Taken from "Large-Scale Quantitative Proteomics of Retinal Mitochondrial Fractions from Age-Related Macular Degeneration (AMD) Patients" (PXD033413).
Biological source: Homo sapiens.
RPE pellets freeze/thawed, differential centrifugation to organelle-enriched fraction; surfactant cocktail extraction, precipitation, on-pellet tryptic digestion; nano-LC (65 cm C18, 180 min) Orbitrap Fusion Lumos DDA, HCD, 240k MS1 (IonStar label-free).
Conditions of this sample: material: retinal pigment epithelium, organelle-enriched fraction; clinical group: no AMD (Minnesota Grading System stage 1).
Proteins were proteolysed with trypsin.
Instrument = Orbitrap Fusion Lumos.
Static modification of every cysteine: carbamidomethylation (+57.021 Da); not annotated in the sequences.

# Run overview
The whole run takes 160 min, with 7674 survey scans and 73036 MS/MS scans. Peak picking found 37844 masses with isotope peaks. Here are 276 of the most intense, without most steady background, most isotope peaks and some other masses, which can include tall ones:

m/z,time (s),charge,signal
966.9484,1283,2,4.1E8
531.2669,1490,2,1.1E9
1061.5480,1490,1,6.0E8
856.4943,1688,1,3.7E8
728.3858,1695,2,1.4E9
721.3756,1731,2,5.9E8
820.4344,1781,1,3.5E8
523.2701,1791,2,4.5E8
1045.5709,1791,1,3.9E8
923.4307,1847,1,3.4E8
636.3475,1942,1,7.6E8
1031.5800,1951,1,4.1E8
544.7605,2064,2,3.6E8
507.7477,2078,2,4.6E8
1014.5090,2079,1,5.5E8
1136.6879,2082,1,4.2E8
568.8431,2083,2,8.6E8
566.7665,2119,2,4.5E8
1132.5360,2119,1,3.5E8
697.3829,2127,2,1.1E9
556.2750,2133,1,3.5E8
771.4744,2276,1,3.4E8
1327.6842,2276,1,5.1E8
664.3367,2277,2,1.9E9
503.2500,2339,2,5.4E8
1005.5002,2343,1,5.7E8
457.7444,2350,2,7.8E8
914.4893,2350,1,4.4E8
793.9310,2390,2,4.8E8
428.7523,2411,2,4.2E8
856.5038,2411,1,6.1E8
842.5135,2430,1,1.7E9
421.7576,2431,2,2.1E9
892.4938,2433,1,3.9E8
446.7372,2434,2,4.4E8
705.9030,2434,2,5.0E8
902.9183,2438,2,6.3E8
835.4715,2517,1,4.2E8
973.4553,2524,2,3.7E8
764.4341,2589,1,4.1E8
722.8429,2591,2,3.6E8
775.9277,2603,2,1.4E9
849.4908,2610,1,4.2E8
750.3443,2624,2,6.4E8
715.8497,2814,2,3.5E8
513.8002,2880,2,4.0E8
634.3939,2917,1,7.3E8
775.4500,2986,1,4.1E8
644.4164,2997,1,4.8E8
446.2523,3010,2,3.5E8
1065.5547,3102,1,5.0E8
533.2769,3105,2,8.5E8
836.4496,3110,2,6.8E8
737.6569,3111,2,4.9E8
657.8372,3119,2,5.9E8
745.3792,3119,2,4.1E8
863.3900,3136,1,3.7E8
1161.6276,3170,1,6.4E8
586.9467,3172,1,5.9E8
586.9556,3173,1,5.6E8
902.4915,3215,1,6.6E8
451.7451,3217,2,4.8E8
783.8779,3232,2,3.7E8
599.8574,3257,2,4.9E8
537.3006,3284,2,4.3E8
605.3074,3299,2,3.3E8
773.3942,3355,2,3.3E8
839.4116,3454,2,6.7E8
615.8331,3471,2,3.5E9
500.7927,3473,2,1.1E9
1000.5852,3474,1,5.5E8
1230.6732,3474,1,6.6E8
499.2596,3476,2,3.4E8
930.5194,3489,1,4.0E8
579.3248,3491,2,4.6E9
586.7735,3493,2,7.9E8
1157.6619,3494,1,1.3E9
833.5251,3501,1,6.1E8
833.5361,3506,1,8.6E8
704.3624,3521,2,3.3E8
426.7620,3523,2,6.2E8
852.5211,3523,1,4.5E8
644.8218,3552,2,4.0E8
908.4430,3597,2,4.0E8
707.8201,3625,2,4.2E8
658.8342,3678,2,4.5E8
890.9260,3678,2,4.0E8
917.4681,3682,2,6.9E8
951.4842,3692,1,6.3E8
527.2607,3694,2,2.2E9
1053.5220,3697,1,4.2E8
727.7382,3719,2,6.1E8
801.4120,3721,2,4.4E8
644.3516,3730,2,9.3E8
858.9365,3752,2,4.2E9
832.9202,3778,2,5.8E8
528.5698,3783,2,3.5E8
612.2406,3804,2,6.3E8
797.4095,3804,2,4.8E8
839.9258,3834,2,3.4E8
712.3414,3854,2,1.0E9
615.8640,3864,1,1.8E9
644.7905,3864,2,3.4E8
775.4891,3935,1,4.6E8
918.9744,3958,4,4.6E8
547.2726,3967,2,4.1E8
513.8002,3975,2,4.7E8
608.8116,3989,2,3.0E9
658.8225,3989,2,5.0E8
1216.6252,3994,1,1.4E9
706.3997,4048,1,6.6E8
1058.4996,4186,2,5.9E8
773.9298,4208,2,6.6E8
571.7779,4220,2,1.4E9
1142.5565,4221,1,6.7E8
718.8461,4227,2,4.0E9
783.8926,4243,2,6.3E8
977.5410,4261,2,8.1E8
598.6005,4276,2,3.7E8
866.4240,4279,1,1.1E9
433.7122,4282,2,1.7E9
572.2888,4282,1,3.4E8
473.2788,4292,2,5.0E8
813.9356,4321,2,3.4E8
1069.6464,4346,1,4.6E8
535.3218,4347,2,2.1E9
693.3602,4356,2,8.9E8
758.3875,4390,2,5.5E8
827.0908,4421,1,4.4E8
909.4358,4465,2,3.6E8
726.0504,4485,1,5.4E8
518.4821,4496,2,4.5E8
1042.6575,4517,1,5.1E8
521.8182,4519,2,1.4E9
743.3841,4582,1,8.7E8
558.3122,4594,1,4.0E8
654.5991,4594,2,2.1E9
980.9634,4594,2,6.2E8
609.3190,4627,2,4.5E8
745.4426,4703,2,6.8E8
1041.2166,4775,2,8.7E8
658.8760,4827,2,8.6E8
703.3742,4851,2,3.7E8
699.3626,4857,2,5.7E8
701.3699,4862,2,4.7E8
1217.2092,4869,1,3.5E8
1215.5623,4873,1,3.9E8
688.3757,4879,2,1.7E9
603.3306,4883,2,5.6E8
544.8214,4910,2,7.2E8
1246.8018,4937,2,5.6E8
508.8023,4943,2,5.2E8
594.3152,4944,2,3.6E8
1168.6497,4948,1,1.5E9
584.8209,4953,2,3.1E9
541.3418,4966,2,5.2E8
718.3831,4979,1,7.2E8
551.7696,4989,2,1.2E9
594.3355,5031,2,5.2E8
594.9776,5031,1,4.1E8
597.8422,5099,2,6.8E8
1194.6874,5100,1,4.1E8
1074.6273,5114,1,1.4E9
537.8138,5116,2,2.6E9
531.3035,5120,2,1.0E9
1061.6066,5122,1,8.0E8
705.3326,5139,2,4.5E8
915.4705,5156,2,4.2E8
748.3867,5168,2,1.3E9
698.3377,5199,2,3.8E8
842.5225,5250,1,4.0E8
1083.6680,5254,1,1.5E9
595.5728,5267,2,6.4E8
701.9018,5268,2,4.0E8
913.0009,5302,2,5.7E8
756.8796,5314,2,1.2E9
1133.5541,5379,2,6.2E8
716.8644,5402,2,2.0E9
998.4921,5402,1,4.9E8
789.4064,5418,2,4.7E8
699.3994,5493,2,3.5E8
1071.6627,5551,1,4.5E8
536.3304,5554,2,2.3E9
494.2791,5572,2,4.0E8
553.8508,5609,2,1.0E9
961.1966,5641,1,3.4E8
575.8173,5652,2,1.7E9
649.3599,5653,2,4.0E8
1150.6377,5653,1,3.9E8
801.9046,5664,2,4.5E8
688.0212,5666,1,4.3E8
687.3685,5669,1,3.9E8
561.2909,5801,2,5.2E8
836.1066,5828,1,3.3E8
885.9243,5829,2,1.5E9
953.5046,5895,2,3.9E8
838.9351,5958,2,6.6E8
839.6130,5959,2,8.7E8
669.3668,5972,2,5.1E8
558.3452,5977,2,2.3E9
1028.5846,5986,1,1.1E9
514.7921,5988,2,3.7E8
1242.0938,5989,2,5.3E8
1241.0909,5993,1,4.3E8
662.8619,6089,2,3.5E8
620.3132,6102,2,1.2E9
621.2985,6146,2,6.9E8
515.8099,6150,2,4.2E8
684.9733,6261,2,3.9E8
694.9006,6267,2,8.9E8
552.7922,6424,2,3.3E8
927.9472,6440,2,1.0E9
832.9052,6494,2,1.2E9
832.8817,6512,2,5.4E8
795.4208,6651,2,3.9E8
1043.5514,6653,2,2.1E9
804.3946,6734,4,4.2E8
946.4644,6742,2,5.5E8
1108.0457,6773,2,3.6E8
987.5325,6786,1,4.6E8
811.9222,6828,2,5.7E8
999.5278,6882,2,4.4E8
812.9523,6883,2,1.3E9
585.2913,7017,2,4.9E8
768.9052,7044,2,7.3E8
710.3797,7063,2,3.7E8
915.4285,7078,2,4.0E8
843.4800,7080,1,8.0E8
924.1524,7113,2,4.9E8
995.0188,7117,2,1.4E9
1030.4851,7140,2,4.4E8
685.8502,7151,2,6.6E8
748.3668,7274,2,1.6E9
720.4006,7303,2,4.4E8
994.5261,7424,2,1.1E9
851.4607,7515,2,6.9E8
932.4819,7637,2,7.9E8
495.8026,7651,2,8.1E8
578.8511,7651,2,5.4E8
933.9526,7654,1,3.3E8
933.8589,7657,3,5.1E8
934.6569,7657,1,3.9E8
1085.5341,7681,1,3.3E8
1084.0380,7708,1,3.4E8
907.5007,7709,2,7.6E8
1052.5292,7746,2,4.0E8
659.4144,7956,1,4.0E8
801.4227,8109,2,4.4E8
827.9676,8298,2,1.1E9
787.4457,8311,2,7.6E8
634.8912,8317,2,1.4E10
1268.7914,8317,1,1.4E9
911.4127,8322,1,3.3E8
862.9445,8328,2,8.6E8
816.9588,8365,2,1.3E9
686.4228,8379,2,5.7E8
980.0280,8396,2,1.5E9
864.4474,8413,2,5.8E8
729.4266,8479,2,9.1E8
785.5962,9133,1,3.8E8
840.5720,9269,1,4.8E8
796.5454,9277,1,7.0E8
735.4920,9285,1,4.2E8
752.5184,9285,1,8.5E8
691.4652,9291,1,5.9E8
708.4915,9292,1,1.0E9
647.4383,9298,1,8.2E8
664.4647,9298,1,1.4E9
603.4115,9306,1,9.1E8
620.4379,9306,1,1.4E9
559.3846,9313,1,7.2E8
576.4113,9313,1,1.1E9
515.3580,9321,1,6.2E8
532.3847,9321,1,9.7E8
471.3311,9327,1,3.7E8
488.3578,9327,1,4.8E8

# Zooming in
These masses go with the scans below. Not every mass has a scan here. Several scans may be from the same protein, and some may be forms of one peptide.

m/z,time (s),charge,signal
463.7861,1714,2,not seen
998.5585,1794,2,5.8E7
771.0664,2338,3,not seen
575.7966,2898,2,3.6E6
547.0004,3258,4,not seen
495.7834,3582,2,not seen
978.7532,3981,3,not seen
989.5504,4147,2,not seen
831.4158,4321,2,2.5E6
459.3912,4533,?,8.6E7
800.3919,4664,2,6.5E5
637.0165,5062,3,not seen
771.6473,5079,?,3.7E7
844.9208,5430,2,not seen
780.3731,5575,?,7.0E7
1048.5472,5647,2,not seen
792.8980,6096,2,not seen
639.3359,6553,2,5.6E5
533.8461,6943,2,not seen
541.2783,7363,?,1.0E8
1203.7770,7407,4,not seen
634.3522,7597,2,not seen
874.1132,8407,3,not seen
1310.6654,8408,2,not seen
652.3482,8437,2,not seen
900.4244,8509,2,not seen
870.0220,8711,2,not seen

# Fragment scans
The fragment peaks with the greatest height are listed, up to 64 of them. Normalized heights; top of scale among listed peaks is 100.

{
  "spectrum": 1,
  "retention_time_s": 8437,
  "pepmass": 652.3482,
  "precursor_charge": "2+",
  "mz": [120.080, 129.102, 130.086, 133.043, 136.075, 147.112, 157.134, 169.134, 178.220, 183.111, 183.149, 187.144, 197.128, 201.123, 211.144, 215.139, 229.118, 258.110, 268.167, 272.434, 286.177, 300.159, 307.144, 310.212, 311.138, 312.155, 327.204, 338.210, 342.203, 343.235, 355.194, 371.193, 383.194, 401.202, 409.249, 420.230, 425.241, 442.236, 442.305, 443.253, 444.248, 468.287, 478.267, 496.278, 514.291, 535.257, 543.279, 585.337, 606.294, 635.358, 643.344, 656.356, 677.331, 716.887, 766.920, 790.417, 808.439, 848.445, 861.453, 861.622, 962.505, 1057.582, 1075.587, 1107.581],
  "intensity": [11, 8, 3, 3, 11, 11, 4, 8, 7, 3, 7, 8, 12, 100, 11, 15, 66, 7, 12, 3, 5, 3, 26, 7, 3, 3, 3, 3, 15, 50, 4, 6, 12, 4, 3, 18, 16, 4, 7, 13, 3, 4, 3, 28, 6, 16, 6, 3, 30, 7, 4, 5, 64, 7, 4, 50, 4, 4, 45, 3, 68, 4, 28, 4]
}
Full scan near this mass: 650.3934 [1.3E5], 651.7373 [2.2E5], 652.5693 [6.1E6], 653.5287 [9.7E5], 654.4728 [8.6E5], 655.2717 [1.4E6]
Assigned peaks: 147.11 y1 +K, 307.14 y2 +C, 420.23 y3 +L, 535.26 y4 +D, 606.29 y5 +A, 677.33 y6 +A, 790.42 y7 +I, 861.45 y8 +A, 962.51 y9 +T, 1075.59 y10 +L, 229.12 b2 +DI, 342.20 b3 +L, 443.25 b4 +T, 514.29 b5 +A, 129.10 y1-H2O, 130.09 y1-NH3, 1057.58 y10-H2O, 425.24 b4-H2O, 496.28 b5-H2O, 201.12 a2, 643.34 precursor-H2O++, 187.14 internal LT-CO, 197.13 internal LT-H2O, 215.14 internal LT, 258.11 internal AAD, 268.17 internal LTA-H2O, 286.18 internal LTA, 300.16 internal ADL, 327.20 internal AIAA, 371.19 internal IAAD, 133.04 immonium C(cam)
Leading candidate: DILTAIAADLCK (confidence 0.99)
From: Aldehyde dehydrogenase family 3 member A2 (ALDH3A2, P51648)

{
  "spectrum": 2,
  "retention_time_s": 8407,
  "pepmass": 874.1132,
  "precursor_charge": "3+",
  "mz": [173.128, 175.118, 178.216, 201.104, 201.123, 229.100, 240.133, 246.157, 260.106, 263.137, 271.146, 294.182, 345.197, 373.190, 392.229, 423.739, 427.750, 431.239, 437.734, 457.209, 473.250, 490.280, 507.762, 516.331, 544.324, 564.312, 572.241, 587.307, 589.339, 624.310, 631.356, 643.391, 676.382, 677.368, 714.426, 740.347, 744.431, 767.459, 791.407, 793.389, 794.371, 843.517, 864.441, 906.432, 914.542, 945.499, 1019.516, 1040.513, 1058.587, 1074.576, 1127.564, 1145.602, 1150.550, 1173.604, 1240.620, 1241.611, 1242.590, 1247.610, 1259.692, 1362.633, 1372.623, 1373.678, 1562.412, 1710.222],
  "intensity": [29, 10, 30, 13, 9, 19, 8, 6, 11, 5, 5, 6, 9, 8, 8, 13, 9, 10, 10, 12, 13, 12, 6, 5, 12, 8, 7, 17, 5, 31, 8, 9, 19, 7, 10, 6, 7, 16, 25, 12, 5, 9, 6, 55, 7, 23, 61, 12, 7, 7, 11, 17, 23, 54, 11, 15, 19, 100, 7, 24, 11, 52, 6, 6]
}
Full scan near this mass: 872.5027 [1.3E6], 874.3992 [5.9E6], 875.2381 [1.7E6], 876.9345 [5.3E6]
Assigned peaks: 175.12 y1 +R, 246.16 y2 +A, 490.28 y4 +ML, 589.34 y5 +V, 676.38 y6 +S, 791.41 y7 +D, 906.43 y8 +D, 1019.52 y9 +L, 1150.55 y10 +M, 1247.61 y11 +P, 624.31 y11++, 1362.63 y12 +D, 201.12 b2 +SL, 631.36 b6, 744.43 b7 +I, 843.52 b8 +V, 914.54 b9 +A, 1074.58 b10 +C, 1145.60 b11 +A, 473.25 y4-NH3, 564.31 b11-H2O++, 173.13 a2, 201.10 internal PM-CO, 229.10 internal PM, 294.18 internal PPV, 431.24 internal PPVH, 457.21 internal LDPM, 544.32 internal PPVHI, 572.24 internal PMLDD, 643.39 internal PPVHIV
Leading candidate: SLPPVHIVACALDPMLDDSVMLAR (confidence 0.99)
From: Hormone-sensitive lipase (LIPE, Q05469)

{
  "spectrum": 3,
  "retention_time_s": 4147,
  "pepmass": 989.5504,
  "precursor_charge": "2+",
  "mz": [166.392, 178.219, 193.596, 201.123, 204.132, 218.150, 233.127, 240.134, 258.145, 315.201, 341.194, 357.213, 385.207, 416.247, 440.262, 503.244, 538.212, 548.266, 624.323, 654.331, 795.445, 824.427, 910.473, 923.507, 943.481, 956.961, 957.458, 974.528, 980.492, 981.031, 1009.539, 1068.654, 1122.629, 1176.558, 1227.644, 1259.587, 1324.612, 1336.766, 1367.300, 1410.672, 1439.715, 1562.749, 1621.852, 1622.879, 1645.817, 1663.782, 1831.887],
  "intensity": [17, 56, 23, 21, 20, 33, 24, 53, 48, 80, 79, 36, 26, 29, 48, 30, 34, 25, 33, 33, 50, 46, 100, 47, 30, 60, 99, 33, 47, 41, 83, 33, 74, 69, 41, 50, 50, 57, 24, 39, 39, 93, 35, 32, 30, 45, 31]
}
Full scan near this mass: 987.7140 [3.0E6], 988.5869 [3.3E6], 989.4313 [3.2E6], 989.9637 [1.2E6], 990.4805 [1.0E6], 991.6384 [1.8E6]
Assigned peaks: 204.13 y2 +GK, 341.19 y3 +H, 440.26 y4 +V, 795.45 y8, 910.47 y9 +N[Deamidated], 1009.54 y10 +V, 1122.63 y11 +L, 1336.77 y13 +TI, 258.15 b2 +EK, 357.21 b3 +V, 240.13 b2-H2O, 981.03 precursor-NH3++, 385.21 internal VGDI
Leading candidate: EKVGDITILVN[Deamidated]NAAVVHGK (confidence 0.98)
From: Short-chain dehydrogenase/reductase 3 (DHRS3, O75911)

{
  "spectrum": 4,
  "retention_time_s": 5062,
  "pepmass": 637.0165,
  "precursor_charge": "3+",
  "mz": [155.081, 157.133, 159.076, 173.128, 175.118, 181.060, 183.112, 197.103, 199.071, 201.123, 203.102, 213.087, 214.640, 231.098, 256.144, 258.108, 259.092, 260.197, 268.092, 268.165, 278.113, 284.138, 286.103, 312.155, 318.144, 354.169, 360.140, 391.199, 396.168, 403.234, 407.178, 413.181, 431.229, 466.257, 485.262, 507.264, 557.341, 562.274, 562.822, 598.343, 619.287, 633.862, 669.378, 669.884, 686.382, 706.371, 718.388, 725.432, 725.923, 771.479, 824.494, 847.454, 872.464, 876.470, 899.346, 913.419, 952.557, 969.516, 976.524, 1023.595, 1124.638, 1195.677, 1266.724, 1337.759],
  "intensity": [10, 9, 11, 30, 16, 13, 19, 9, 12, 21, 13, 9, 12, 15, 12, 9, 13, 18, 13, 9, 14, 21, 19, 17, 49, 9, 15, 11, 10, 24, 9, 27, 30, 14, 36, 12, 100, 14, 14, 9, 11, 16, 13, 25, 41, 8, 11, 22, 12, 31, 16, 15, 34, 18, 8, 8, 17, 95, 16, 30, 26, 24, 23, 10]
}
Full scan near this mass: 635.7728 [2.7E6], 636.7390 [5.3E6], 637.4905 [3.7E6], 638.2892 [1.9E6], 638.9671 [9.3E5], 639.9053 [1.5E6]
Assigned peaks: 260.20 y2 +LK, 725.43 y6, 824.49 y7 +V, 952.56 y8 +Q, 1023.60 y9 +A, 1124.64 y10 +T, 562.82 y10++, 1195.68 y11 +A, 598.34 y11++, 1266.72 y12 +A, 633.86 y12++, 1337.76 y13 +A, 669.38 y13++, 725.92 y14++ +L, 201.12 b2 +VT, 183.11 b2-H2O, 312.16 b3-H2O, 173.13 a2, 360.14 internal TEE
Leading candidate: VTEELAAATAQVSHLQLK (confidence 0.99)
From: FK506-binding protein 15 (FKBP15, Q5T1M5)

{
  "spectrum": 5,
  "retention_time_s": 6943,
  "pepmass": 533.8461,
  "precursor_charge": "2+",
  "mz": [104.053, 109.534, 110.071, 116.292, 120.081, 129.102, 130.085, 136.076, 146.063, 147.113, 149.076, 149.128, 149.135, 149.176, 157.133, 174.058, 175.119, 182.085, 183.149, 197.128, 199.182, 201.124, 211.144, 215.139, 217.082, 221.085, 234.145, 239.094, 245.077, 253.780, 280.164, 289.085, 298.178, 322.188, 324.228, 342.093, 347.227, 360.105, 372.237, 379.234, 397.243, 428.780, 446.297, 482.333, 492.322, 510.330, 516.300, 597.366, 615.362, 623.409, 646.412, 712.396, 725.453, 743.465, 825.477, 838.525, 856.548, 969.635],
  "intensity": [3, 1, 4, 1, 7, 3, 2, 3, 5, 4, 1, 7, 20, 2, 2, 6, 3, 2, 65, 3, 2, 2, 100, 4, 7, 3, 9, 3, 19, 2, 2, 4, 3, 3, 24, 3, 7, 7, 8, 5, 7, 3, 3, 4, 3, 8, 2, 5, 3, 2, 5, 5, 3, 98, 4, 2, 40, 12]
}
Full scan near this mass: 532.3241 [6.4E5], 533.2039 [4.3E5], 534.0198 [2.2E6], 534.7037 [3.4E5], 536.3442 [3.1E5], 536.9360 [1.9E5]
Assigned peaks: 147.11 y1 +K, 234.15 y2 +S, 347.23 y3 +L, 446.30 y4 +V, 646.41 y6 +LS, 743.47 y7 +P, 372.24 y7++, 856.55 y8 +L, 428.78 y8++, 969.64 y9 +L, 211.14 b2 +PL, 324.23 b3 +L, 129.10 y1-H2O, 130.09 y1-NH3, 516.30 y5-NH3, 725.45 y7-H2O, 183.15 a2, 201.12 internal LS, 280.16 internal PLS-H2O, 298.18 internal PLS, 397.24 internal PLSV, 510.33 internal PLSVL
Leading candidate: PLLPLSVLSK (confidence 0.99)
From: Hormone-sensitive lipase (LIPE, Q05469)

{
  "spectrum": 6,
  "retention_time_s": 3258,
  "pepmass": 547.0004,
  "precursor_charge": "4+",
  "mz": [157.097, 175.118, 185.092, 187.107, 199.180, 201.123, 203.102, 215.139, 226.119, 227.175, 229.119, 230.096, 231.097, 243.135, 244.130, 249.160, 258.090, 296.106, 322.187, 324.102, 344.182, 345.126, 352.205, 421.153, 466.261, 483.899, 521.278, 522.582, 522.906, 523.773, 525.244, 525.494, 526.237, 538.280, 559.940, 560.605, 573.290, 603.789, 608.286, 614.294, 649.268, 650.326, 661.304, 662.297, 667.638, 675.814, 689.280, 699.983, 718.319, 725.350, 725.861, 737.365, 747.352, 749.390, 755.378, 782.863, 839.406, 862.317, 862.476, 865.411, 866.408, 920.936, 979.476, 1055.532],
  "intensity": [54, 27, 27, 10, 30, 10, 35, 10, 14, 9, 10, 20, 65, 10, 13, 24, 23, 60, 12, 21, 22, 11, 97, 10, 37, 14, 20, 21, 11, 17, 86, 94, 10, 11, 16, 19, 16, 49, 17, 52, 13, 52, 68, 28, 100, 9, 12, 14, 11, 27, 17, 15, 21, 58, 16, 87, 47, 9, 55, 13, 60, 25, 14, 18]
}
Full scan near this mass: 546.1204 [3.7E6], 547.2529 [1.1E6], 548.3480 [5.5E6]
Assigned peaks: 175.12 y1 +R, 352.21 y5++, 466.26 y7++ +LD, 523.77 y8++ +D, 603.79 y9++ +C, 661.30 y10++ +D, 725.35 y11++ +K, 483.90 y11+++, 782.86 y12++ +D, 839.41 y13++ +I, 559.94 y13+++, 920.94 y14++ +Y, 614.29 y14+++, 667.64 y15+++ +C, 699.98 y16+++ +P, 525.24 y16++++, 185.09 b2 +SP, 345.13 b3 +C, 573.29 y4-NH3, 157.10 a2, 201.12 internal ID-CO, 229.12 internal ID, 230.10 internal PC-CO, 244.13 internal DK, 258.09 internal PC, 296.11 internal CY-CO, 324.10 internal CY, 421.15 internal PCY, 649.27 internal PCYID, 525.49 y16++++ isotope
Leading candidate: SPCYIDKDCDLDIVCRR (confidence 0.99)
From: Aldehyde dehydrogenase family 3 member A2 (ALDH3A2, P51648)

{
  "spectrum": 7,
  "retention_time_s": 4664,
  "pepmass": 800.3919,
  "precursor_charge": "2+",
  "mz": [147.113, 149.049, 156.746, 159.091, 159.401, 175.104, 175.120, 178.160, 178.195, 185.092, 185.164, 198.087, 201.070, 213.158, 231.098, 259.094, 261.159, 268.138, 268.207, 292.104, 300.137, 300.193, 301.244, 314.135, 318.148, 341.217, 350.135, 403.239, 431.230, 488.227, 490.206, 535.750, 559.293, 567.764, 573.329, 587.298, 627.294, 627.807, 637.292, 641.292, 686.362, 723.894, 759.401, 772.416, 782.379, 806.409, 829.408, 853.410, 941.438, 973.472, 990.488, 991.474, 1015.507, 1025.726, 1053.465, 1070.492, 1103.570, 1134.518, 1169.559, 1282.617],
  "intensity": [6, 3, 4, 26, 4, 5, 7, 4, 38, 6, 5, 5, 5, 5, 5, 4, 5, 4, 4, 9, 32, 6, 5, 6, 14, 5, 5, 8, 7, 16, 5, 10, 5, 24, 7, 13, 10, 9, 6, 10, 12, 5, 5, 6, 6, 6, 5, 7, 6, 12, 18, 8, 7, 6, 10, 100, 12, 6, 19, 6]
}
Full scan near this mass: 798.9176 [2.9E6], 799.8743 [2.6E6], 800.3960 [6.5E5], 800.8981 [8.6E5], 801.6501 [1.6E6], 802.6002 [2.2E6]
Assigned peaks: 175.12 y1 +R, 1070.49 y9, 535.75 y9++, 1169.56 y10 +V, 318.15 b3 +MSV, 431.23 b4 +I, 1053.47 y9-NH3, 201.07 b2-H2O, 300.14 b3-H2O, 403.24 a4, 300.19 internal SVI
Leading candidate: MSVIVPGMNMVHER (confidence 0.90)
From: Tubby protein homolog (TUB, P50607)

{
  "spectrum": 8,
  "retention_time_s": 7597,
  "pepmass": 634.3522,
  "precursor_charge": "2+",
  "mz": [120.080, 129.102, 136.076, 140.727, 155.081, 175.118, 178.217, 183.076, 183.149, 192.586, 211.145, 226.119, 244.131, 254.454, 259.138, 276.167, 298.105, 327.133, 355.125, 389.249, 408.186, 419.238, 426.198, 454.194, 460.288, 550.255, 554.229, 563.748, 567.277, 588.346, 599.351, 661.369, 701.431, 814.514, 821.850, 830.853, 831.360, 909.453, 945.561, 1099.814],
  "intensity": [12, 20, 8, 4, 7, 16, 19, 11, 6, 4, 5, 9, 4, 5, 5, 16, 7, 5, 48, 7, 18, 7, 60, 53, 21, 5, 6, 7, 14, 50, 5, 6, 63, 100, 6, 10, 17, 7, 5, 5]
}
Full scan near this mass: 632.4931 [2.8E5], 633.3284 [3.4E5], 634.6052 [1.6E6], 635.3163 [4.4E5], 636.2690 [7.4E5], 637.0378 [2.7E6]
Assigned peaks: 175.12 y1 +R, 276.17 y2 +T, 389.25 y3 +I, 460.29 y4 +A, 588.35 y5 +Q, 701.43 y6 +L, 814.51 y7 +L, 183.08 b2 +[Gln->pyro-Glu]-QA, 298.11 b3 +D, 355.13 b4 +G, 454.19 b5 +V, 567.28 b6 +L, 259.14 y2-NH3, 550.26 b6-NH3, 155.08 a2, 426.20 a5
Leading candidate: [Gln->pyro-Glu]-QADGVLLQAITR (confidence 0.99)
From: Cadherin EGF LAG seven-pass G-type receptor 2 (CELSR2, Q9HCU4)

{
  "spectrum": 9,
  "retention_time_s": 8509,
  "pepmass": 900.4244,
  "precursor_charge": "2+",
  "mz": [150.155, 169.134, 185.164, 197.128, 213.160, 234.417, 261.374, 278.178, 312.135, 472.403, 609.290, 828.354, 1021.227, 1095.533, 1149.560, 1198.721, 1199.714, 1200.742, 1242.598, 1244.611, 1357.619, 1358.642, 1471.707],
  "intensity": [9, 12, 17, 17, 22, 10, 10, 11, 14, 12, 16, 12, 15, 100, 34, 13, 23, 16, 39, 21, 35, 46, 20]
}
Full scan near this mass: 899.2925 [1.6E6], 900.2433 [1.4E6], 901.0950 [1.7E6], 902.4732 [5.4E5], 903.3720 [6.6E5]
Assigned peaks: 609.29 y5, 1095.53 y9, 1242.60 y10 +F, 1357.62 y11 +D, 312.14 b4-H2O
Leading candidate: GNGTIDFPEFLTMMAR (confidence 0.90)
From: Calmodulin-1 (CALM1, P0DP23)

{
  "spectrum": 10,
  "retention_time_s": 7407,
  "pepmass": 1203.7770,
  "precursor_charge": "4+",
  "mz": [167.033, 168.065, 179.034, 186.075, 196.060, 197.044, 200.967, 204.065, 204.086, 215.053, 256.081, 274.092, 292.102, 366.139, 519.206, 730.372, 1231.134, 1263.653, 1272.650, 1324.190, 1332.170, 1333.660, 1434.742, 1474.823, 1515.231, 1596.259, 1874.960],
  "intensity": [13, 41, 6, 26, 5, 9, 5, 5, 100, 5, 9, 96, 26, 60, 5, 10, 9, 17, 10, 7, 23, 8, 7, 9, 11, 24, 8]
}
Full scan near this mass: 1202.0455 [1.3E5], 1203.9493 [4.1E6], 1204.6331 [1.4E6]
Assigned peaks: nothing assigned
Leading candidate: no reliable match

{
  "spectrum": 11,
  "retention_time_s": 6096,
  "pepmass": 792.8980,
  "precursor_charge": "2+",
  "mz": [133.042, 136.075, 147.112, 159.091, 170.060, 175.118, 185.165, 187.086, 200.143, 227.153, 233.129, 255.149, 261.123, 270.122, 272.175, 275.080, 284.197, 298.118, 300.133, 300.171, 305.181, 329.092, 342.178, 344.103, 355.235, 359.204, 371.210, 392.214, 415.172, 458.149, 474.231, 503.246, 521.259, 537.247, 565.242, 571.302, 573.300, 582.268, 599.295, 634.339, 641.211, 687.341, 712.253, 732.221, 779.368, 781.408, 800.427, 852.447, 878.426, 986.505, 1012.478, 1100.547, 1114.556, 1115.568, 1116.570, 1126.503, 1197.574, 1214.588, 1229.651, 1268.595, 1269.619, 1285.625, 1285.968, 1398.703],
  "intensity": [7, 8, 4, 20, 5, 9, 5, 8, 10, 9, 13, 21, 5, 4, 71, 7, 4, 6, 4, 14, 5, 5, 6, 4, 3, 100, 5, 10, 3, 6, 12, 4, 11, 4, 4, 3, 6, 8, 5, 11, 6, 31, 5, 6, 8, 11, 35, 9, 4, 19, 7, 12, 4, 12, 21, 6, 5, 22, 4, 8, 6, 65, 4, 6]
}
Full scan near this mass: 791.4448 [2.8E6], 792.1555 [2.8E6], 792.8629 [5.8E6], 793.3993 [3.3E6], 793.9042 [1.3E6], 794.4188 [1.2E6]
Assigned peaks: 175.12 y1 +R, 359.20 y3 +PS, 474.23 y4 +D, 573.30 y5 +V, 687.34 y6 +N, 800.43 y7 +I, 986.51 y8 +W, 1100.55 y9 +N, 1214.59 y10 +N, 1285.63 y11 +A, 1398.70 y12 +I, 300.17 b2 +WI, 371.21 b3 +A, 599.30 b5 +NN, 342.18 y3-NH3, 1197.57 y10-NH3, 1268.60 y11-NH3, 582.27 b5-NH3, 272.18 a2, 571.30 a5, 415.17 internal NNW, 159.09 immonium W
Leading candidate: WIANNWINVDPSR (confidence 0.99)
From: Transmembrane prolyl 4-hydroxylase (P4HTM, Q9NXG6)

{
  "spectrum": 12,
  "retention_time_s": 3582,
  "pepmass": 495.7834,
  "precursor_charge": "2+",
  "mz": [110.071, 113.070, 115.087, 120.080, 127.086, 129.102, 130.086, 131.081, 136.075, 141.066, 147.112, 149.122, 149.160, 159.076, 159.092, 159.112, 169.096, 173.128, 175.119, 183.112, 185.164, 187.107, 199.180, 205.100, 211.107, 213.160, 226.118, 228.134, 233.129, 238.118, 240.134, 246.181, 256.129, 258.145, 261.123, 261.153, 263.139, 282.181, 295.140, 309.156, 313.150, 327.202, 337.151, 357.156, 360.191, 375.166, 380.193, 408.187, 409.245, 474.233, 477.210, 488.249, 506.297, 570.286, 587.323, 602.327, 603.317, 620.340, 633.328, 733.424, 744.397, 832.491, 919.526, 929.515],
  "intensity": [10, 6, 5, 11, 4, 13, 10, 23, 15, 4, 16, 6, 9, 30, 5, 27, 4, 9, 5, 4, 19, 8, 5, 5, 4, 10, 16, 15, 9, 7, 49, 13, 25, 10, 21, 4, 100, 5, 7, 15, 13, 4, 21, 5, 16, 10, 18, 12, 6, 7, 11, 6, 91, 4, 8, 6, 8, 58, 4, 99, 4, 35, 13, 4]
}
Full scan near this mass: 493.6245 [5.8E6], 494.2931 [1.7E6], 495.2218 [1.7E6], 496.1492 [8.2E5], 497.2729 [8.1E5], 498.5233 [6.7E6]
Assigned peaks: 147.11 y1 +K, 246.18 y2 +V, 409.25 y3 +Y, 506.30 y4 +P, 620.34 y5 +N, 733.42 y6 +L, 832.49 y7 +V, 919.53 y8 +S, 159.08 b2 +AS, 258.15 b3 +V, 129.10 y1-H2O, 130.09 y1-NH3, 603.32 y5-NH3, 141.07 b2-H2O, 240.13 b3-H2O, 131.08 a2, 159.11 internal SV-CO, 169.10 internal SV-H2O, 185.16 internal VL-CO, 187.11 internal SV, 213.16 internal VL, 228.13 internal LN, 233.13 internal PY-CO, 261.12 internal PY, 263.14 internal YV, 327.20 internal VLN, 360.19 internal PYV, 375.17 internal NPY, 474.23 internal NPYV, 488.25 internal LNPY, 136.08 immonium Y
Leading candidate: ASVLNPYVK (confidence 0.99)
From: ATP synthase peripheral stalk subunit OSCP, mitochondrial (ATP5PO, P48047)

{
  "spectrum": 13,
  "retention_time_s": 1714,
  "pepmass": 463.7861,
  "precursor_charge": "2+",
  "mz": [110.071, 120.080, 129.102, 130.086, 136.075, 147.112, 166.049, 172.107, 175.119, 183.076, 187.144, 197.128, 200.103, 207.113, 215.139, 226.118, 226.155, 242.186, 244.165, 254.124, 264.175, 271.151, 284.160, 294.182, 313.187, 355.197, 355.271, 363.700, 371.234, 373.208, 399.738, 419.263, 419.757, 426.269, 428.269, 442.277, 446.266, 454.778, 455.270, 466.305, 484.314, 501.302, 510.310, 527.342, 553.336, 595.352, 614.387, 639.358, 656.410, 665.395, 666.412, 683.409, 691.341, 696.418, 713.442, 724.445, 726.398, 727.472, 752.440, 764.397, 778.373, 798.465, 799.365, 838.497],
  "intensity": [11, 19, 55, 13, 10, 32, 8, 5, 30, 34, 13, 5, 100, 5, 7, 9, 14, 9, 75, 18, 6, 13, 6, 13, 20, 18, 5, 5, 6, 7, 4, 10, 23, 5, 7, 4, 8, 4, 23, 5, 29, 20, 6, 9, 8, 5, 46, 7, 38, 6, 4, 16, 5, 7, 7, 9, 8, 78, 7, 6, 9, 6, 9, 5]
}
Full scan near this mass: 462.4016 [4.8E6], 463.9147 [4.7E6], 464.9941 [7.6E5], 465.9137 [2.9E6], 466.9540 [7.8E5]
Assigned peaks: 147.11 y1 +K, 244.17 y2 +P, 373.21 y3 +E, 501.30 y4 +K, 614.39 y5 +L, 727.47 y6 +I, 428.27 y7++ +Q, 200.10 b2 +AQ, 313.19 b3 +I, 426.27 b4 +L, 683.41 b6 +KE, 129.10 y1-H2O, 130.09 y1-NH3, 226.16 y2-H2O, 355.20 y3-H2O, 838.50 y7-NH3, 419.26 y7-H2O++, 419.76 y7-NH3++, 183.08 b2-NH3, 665.40 b6-H2O, 172.11 a2, 454.78 precursor-H2O++, 455.27 precursor-NH3++, 242.19 internal LK, 355.27 internal ILK, 484.31 internal ILKE
Leading candidate: AQILKEPK (confidence 0.99)
From: ATP synthase peripheral stalk subunit OSCP, mitochondrial (ATP5PO, P48047)

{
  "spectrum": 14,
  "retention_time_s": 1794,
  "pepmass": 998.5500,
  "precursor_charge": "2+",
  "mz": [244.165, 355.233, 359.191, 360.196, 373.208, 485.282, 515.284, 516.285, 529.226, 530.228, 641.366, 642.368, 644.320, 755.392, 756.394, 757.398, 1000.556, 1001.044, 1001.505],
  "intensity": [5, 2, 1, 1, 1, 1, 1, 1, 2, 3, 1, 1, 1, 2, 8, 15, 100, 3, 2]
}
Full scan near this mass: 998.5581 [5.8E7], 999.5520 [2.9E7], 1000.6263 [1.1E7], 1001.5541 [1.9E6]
Assigned peaks: nothing assigned
Leading candidate: unassigned

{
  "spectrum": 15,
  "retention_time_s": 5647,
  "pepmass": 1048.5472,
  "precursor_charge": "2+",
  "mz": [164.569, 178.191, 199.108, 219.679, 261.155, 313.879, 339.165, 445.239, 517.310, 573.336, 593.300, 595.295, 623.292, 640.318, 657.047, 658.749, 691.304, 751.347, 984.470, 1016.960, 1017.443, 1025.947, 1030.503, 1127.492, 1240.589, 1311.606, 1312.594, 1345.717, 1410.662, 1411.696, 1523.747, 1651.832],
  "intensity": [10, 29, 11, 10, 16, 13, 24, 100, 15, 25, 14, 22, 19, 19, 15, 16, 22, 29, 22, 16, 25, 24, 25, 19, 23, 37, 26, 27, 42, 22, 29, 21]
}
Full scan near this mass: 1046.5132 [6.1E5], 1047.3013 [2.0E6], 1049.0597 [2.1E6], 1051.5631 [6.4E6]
Assigned peaks: 261.16 y2 +NK, 445.24 y4 +PS, 573.34 y5 +K, 339.17 b3 +[Gln->pyro-Glu]-QVQ, 623.29 b5 +FH, 751.35 b6 +Q, 1127.49 b10, 1240.59 b11 +L, 1311.61 b12 +A, 1410.66 b13 +V, 1523.75 b14 +L, 1651.83 b15 +K, 595.30 a5
Leading candidate: [Gln->pyro-Glu]-QVQFHQGFGDLAVLKPSNK (confidence 0.99)
From: Unconventional myosin-Ie (MYO1E, Q12965)

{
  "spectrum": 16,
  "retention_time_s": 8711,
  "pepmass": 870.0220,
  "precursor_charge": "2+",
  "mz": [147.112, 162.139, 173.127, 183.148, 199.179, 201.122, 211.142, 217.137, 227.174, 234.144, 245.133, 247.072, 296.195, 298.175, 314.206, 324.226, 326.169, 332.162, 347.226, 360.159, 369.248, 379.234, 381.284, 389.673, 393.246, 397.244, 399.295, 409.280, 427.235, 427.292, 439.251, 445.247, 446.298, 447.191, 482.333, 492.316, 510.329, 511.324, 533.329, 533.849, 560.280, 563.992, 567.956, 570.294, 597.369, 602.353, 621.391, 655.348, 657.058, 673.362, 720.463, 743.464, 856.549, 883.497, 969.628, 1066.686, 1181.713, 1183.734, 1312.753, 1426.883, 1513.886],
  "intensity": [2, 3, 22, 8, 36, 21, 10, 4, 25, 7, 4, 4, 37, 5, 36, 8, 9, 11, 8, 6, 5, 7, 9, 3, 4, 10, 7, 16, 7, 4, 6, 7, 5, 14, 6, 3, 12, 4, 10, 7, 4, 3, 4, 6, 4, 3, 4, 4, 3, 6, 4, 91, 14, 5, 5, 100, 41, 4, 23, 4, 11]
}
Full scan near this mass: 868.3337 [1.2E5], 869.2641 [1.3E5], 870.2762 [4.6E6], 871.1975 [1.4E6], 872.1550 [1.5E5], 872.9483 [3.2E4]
Relative to scan 5, the neutral mass is about 672.35 Da heavier. Shared peaks include that scan's y1, y2, y3, y4, y7, y8 and y9. Moved by the same mass: scan 5's b2 to 883.50 (b8 here).
Assigned peaks: 147.11 y1 +K, 234.14 y2 +S, 347.23 y3 +L, 446.30 y4 +V, 533.33 y5 +S, 743.46 y7 +PL, 856.55 y8 +L, 969.63 y9 +L, 1066.69 y10 +P, 533.85 y10++, 1181.71 y11 +D, 1312.75 y12 +M, 227.17 b2 +LL, 314.21 b3 +S, 427.29 b4 +L, 673.36 b6 +MD, 883.50 b8 +PL, 296.20 b3-H2O, 409.28 b4-H2O, 655.35 b6-H2O, 199.18 a2, 399.30 a4, 173.13 internal LS-CO, 183.15 internal PL-CO, 201.12 internal LS, 211.14 internal PL, 217.14 internal LM-CO, 245.13 internal LM, 247.07 internal MD, 298.18 internal PLS, 324.23 internal PLL, 326.17 internal DPL, 332.16 internal SLM, 360.16 internal LMD, 397.24 internal PLSV, 439.25 internal DPLL, 445.25 internal LSLM, 447.19 internal SLMD, 510.33 internal PLSVL
Leading candidate: LLSLMDPLLPLSVLSK (confidence 0.99)
From: Hormone-sensitive lipase (LIPE, Q05469)

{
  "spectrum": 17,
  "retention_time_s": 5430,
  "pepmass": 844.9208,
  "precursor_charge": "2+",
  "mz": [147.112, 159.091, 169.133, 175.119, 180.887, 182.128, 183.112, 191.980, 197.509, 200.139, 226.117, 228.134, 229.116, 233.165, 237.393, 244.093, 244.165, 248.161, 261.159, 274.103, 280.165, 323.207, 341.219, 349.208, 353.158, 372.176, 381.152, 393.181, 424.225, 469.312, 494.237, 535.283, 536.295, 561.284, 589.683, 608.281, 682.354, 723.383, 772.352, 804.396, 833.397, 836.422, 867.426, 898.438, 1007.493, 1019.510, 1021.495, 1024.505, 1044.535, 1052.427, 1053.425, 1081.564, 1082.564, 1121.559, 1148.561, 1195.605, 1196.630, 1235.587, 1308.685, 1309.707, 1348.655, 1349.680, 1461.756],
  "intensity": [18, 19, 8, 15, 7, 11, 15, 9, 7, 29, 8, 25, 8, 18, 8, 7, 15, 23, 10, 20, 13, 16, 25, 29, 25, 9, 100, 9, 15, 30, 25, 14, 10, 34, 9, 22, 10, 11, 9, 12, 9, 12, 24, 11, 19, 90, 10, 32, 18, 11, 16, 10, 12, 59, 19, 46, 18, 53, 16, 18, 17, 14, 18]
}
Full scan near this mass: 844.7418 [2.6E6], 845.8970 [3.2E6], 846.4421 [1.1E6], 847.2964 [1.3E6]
Assigned peaks: 147.11 y1 +K, 248.16 y2 +T, 349.21 y3 +T, 535.28 y4 +W, 682.35 y5 +F, 867.43 y7 +GQ, 1081.56 y9 +TL, 1195.61 y10 +N, 1308.69 y11 +I, 723.38 y12++ +H, 244.09 b2 +[Formyl]-SQ, 381.15 b3 +H, 494.24 b4 +I, 608.28 b5 +N, 1007.49 b9, 804.40 b7-H2O, 353.16 a3, 836.42 precursor-NH3++, 159.09 immonium W, 1082.56 y9 isotope
Leading candidate: [Formyl]-SQHINTLGQFWTTK (confidence 0.45); S[Formyl]QHINTLGQFWTTK (confidence 0.45)
These differ only in where the modification sits.
From: Short-chain dehydrogenase/reductase 3 (DHRS3, O75911)

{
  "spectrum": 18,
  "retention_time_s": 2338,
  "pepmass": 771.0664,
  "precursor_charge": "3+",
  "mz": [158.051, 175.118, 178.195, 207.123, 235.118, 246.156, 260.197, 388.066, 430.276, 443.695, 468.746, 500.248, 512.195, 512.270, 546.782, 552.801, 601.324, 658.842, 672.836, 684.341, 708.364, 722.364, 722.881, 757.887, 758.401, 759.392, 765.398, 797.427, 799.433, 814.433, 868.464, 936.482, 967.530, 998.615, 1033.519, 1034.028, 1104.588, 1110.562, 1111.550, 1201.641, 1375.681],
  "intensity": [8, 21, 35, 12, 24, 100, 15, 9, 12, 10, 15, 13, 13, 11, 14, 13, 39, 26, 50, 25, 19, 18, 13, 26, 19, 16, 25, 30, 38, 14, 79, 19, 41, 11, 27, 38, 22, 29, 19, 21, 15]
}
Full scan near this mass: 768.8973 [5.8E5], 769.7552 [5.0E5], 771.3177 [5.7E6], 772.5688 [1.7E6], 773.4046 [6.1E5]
Assigned peaks: 175.12 y1 +R, 246.16 y2 +A, 684.34 y6, 797.43 y7 +L, 868.46 y8 +A, 967.53 y9 +V, 1104.59 y10 +H, 552.80 y10++, 1201.64 y11 +P, 601.32 y11++, 1375.68 y13 +SS, 500.25 b4, 799.43 b7 +SLV, 936.48 b8 +H, 468.75 b8++, 512.27 b9++ +S, 1110.56 b10 +S, 672.84 b12++ +PH, 722.36 b13++ +V, 757.89 b14++ +A, 814.43 b15++ +L, 1033.52 b19++, 546.78 b10-H2O++, 765.40 precursor-NH3+++, 207.12 internal PH-CO, 235.12 internal PH, 1034.03 b19++ isotope
Leading candidate: LDRDSLVHSSPHVALSHVDAR (confidence 0.99)
From: Prostaglandin F2 receptor negative regulator (PTGFRN, Q9P2B2)

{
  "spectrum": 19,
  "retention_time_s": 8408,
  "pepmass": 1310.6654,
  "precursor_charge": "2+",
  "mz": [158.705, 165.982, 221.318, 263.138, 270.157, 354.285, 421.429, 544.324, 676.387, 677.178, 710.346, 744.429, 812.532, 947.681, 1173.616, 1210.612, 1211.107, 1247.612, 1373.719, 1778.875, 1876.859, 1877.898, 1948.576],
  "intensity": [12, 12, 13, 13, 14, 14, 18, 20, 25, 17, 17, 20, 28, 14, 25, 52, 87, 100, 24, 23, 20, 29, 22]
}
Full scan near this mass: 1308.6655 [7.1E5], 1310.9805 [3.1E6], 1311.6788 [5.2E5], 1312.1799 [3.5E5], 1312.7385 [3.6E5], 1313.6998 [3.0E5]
The same neutral mass as scan 2, in a different charge state and at about the same time. Shared peaks include that scan's b7, y6 and y11.
Assigned peaks: 676.39 y6, 1247.61 y11, 1210.61 y22++, 744.43 b7, 1373.72 b13, 544.32 internal PPVHI, 1211.11 y22++ isotope
Leading candidate: SLPPVHIVACALDPMLDDSVMLAR (confidence 0.60)
From: Hormone-sensitive lipase (LIPE, Q05469), if the peptide is right

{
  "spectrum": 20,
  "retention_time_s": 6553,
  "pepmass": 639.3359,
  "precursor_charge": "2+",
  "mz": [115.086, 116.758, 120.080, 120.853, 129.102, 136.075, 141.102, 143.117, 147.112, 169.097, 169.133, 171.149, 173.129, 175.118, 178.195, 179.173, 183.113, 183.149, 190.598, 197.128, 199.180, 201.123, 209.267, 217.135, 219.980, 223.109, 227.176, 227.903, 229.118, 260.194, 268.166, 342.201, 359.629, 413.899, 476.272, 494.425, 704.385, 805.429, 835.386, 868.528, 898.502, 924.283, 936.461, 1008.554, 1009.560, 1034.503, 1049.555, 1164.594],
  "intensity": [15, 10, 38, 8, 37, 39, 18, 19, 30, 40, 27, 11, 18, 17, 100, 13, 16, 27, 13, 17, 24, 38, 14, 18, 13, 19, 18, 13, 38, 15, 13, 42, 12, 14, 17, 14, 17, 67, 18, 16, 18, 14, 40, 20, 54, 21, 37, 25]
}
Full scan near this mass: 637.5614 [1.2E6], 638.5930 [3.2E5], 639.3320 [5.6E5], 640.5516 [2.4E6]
Assigned peaks: 147.11 y1 +K, 260.19 y2 +L, 476.27 y4 +SE, 704.39 y6 +EV, 805.43 y7 +T, 936.46 y8 +M, 1049.56 y9 +L, 1164.59 y10 +D, 229.12 b2 +LD, 342.20 b3 +L, 129.10 y1-H2O, 201.12 a2
Leading candidate: LDLMTEVSELK (confidence 0.99)
From: Liprin-beta-2 (PPFIBP2, Q8ND30)

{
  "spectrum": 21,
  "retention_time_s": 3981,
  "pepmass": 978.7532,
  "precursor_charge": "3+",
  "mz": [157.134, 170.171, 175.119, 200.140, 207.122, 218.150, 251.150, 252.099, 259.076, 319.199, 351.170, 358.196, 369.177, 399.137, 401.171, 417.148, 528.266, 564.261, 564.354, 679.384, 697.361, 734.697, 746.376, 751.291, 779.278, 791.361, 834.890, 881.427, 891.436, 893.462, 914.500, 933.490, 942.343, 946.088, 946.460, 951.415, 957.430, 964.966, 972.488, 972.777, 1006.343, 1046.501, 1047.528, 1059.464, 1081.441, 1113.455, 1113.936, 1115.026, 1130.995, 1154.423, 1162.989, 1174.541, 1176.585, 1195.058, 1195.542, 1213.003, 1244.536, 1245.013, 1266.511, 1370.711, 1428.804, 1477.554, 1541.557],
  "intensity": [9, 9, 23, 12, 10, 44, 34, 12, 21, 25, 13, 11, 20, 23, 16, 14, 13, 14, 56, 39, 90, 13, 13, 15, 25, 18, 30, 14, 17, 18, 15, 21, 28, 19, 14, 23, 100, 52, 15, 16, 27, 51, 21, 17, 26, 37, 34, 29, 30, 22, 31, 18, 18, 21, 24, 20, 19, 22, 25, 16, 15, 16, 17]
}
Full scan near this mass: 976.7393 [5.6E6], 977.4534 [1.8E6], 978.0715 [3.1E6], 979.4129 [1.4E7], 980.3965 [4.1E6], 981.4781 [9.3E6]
Assigned peaks: 218.15 y2 +AK, 319.20 y3 +T, 697.36 y12++, 834.89 y14++ +CD, 891.44 y15++ +I, 964.97 y16++ +F, 1046.50 y17++ +Y, 1115.03 y18++ +H, 1195.06 y19++ +C, 259.08 b2 +[Gln->pyro-Glu]-QM[Oxidation], 417.15 b4 +GT, 1006.34 b8, 1266.51 b10 +FI, 1541.56 b12 +CD, 1113.46 b18++, 1162.99 b19++ +V, 200.14 y2-H2O, 252.10 b3-CH4SO, 399.14 b4-H2O, 779.28 b7-CH4SO, 942.34 b8-CH4SO, 1477.55 b12-CH4SO, 957.43 precursor-CH4SO+++
Leading candidate: [Gln->pyro-Glu]-QM[Oxidation]GTECHYFICDVGNREEVYQTAK (confidence 0.99)
From: Short-chain dehydrogenase/reductase 3 (DHRS3, O75911)

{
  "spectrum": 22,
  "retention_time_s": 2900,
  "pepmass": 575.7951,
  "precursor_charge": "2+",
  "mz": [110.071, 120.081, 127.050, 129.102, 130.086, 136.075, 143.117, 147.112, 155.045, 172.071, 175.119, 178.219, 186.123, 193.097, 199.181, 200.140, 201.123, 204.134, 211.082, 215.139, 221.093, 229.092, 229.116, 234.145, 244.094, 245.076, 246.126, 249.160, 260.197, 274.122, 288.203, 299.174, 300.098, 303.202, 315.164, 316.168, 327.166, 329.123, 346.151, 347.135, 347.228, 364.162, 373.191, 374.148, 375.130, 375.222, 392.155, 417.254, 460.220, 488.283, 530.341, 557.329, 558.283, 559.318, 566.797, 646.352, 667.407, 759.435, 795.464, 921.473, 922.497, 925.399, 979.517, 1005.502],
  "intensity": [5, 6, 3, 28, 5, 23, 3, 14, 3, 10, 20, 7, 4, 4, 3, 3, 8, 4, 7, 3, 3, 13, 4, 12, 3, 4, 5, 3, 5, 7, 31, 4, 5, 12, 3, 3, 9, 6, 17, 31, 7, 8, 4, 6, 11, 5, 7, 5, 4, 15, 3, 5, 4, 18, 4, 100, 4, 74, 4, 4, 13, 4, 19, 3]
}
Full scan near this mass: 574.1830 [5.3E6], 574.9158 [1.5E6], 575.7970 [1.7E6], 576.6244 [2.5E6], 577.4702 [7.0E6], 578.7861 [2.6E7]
Assigned peaks: 175.12 y1 +R, 288.20 y2 +L, 488.28 y4 +AE, 559.32 y5 +A, 646.35 y6 +S, 759.44 y7 +I, 922.50 y8 +Y, 979.52 y9 +G, 172.07 b2 +GN, 229.09 b3 +G, 392.16 b4 +Y, 315.16 y6-NH3++, 155.05 b2-NH3, 211.08 b3-H2O, 374.15 b4-H2O, 375.13 b4-NH3, 364.16 a4, 566.80 precursor-H2O++, 193.10 internal GY-CO, 201.12 internal IS, 221.09 internal GY, 136.08 immonium Y
Leading candidate: GNGYISAAELR (confidence 0.99)
From: Calmodulin-1 (CALM1, P0DP23)

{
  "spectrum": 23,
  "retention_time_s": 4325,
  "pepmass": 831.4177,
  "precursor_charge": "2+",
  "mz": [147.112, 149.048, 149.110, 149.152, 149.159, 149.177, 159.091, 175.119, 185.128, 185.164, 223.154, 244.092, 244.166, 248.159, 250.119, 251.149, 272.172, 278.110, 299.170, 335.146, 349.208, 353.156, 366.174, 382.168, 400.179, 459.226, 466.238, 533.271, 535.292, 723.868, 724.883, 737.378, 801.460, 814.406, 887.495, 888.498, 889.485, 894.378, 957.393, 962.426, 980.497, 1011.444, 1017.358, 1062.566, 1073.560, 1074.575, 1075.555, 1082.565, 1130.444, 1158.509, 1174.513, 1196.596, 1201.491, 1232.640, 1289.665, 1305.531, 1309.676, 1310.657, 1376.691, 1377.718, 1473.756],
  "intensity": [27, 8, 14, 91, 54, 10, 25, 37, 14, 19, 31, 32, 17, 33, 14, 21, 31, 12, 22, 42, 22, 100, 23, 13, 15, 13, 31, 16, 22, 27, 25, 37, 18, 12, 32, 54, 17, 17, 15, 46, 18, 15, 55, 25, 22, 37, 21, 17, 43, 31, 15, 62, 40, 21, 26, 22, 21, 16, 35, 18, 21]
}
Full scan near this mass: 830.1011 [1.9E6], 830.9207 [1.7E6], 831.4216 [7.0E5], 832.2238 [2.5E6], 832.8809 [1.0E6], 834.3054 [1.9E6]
Assigned peaks: 147.11 y1 +K, 248.16 y2 +T, 349.21 y3 +T, 535.29 y4 +W, 1082.57 y9, 1196.60 y10 +N, 1309.68 y11 +I, 723.87 y12++ +H, 353.16 b3 +SQH, 466.24 b4 +I, 980.50 b9, 533.27 y9-NH3++, 335.15 b3-H2O, 159.09 immonium W
Leading candidate: SQHINTLGQ[Deamidated]FWTTK (confidence 0.55); SQHIN[Deamidated]TLGQFWTTK (confidence 0.40)
These differ only in where the modification sits.
From: Short-chain dehydrogenase/reductase 3 (DHRS3, O75911)

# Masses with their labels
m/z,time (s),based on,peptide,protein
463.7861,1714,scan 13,AQILKEPK,ATP5PO
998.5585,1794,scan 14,not assigned,-
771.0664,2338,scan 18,LDRDSLVHSSPHVALSHVDAR,PTGFRN
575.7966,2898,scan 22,GNGYISAAELR,CALM1
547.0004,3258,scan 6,SPCYIDKDCDLDIVCRR,ALDH3A2
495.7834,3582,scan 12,ASVLNPYVK,ATP5PO
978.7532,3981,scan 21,[Gln->pyro-Glu]-QM[Oxidation]GTECHYFICDVGNREEVYQTAK,DHRS3
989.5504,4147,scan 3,EKVGDITILVN[Deamidated]NAAVVHGK,DHRS3
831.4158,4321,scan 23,SQHINTLGQ[Deamidated]FWTTK (site uncertain),DHRS3
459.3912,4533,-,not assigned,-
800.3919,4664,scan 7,MSVIVPGMNMVHER,TUB
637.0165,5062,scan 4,VTEELAAATAQVSHLQLK,FKBP15
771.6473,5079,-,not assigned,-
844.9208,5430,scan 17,[Formyl]-SQHINTLGQFWTTK (site uncertain),DHRS3
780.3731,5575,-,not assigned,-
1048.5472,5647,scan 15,[Gln->pyro-Glu]-QVQFHQGFGDLAVLKPSNK,MYO1E
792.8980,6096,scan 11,WIANNWINVDPSR,P4HTM
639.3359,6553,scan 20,LDLMTEVSELK,PPFIBP2
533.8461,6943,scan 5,PLLPLSVLSK,LIPE
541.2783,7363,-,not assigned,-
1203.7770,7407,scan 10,not assigned,-
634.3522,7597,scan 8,[Gln->pyro-Glu]-QADGVLLQAITR,CELSR2
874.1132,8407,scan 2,SLPPVHIVACALDPMLDDSVMLAR,LIPE
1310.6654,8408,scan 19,SLPPVHIVACALDPMLDDSVMLAR (uncertain),"LIPE, if the peptide is right"
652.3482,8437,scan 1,DILTAIAADLCK,ALDH3A2
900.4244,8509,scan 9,GNGTIDFPEFLTMMAR,CALM1
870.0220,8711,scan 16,LLSLMDPLLPLSVLSK,LIPE

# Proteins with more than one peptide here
- Scans 1 and 6: 2 peptides of Aldehyde dehydrogenase family 3 member A2 (ALDH3A2, P51648). These scans cover residues 40-51 and 212-228 of its 485 residues.
- Scans 2, 5 and 16: 3 peptides of Hormone-sensitive lipase (LIPE, Q05469). These scans cover residues 767-782 and 982-1005 of its 1076 residues. Scan 19 may belong here too.
- Scans 3, 17, 21 and 23: 3 peptides of Short-chain dehydrogenase/reductase 3 (DHRS3, O75911). These scans cover residues 85-108, 112-130 and 143-156 of its 302 residues.
- Scans 9 and 22: 2 peptides of Calmodulin-1 (CALM1, P0DP23). These scans cover residues 60-75 and 97-107 of its 149 residues.
- Scans 12 and 13: 2 peptides of ATP synthase peripheral stalk subunit OSCP, mitochondrial (ATP5PO, P48047). These scans cover residues 66-73 and 76-84 of its 213 residues.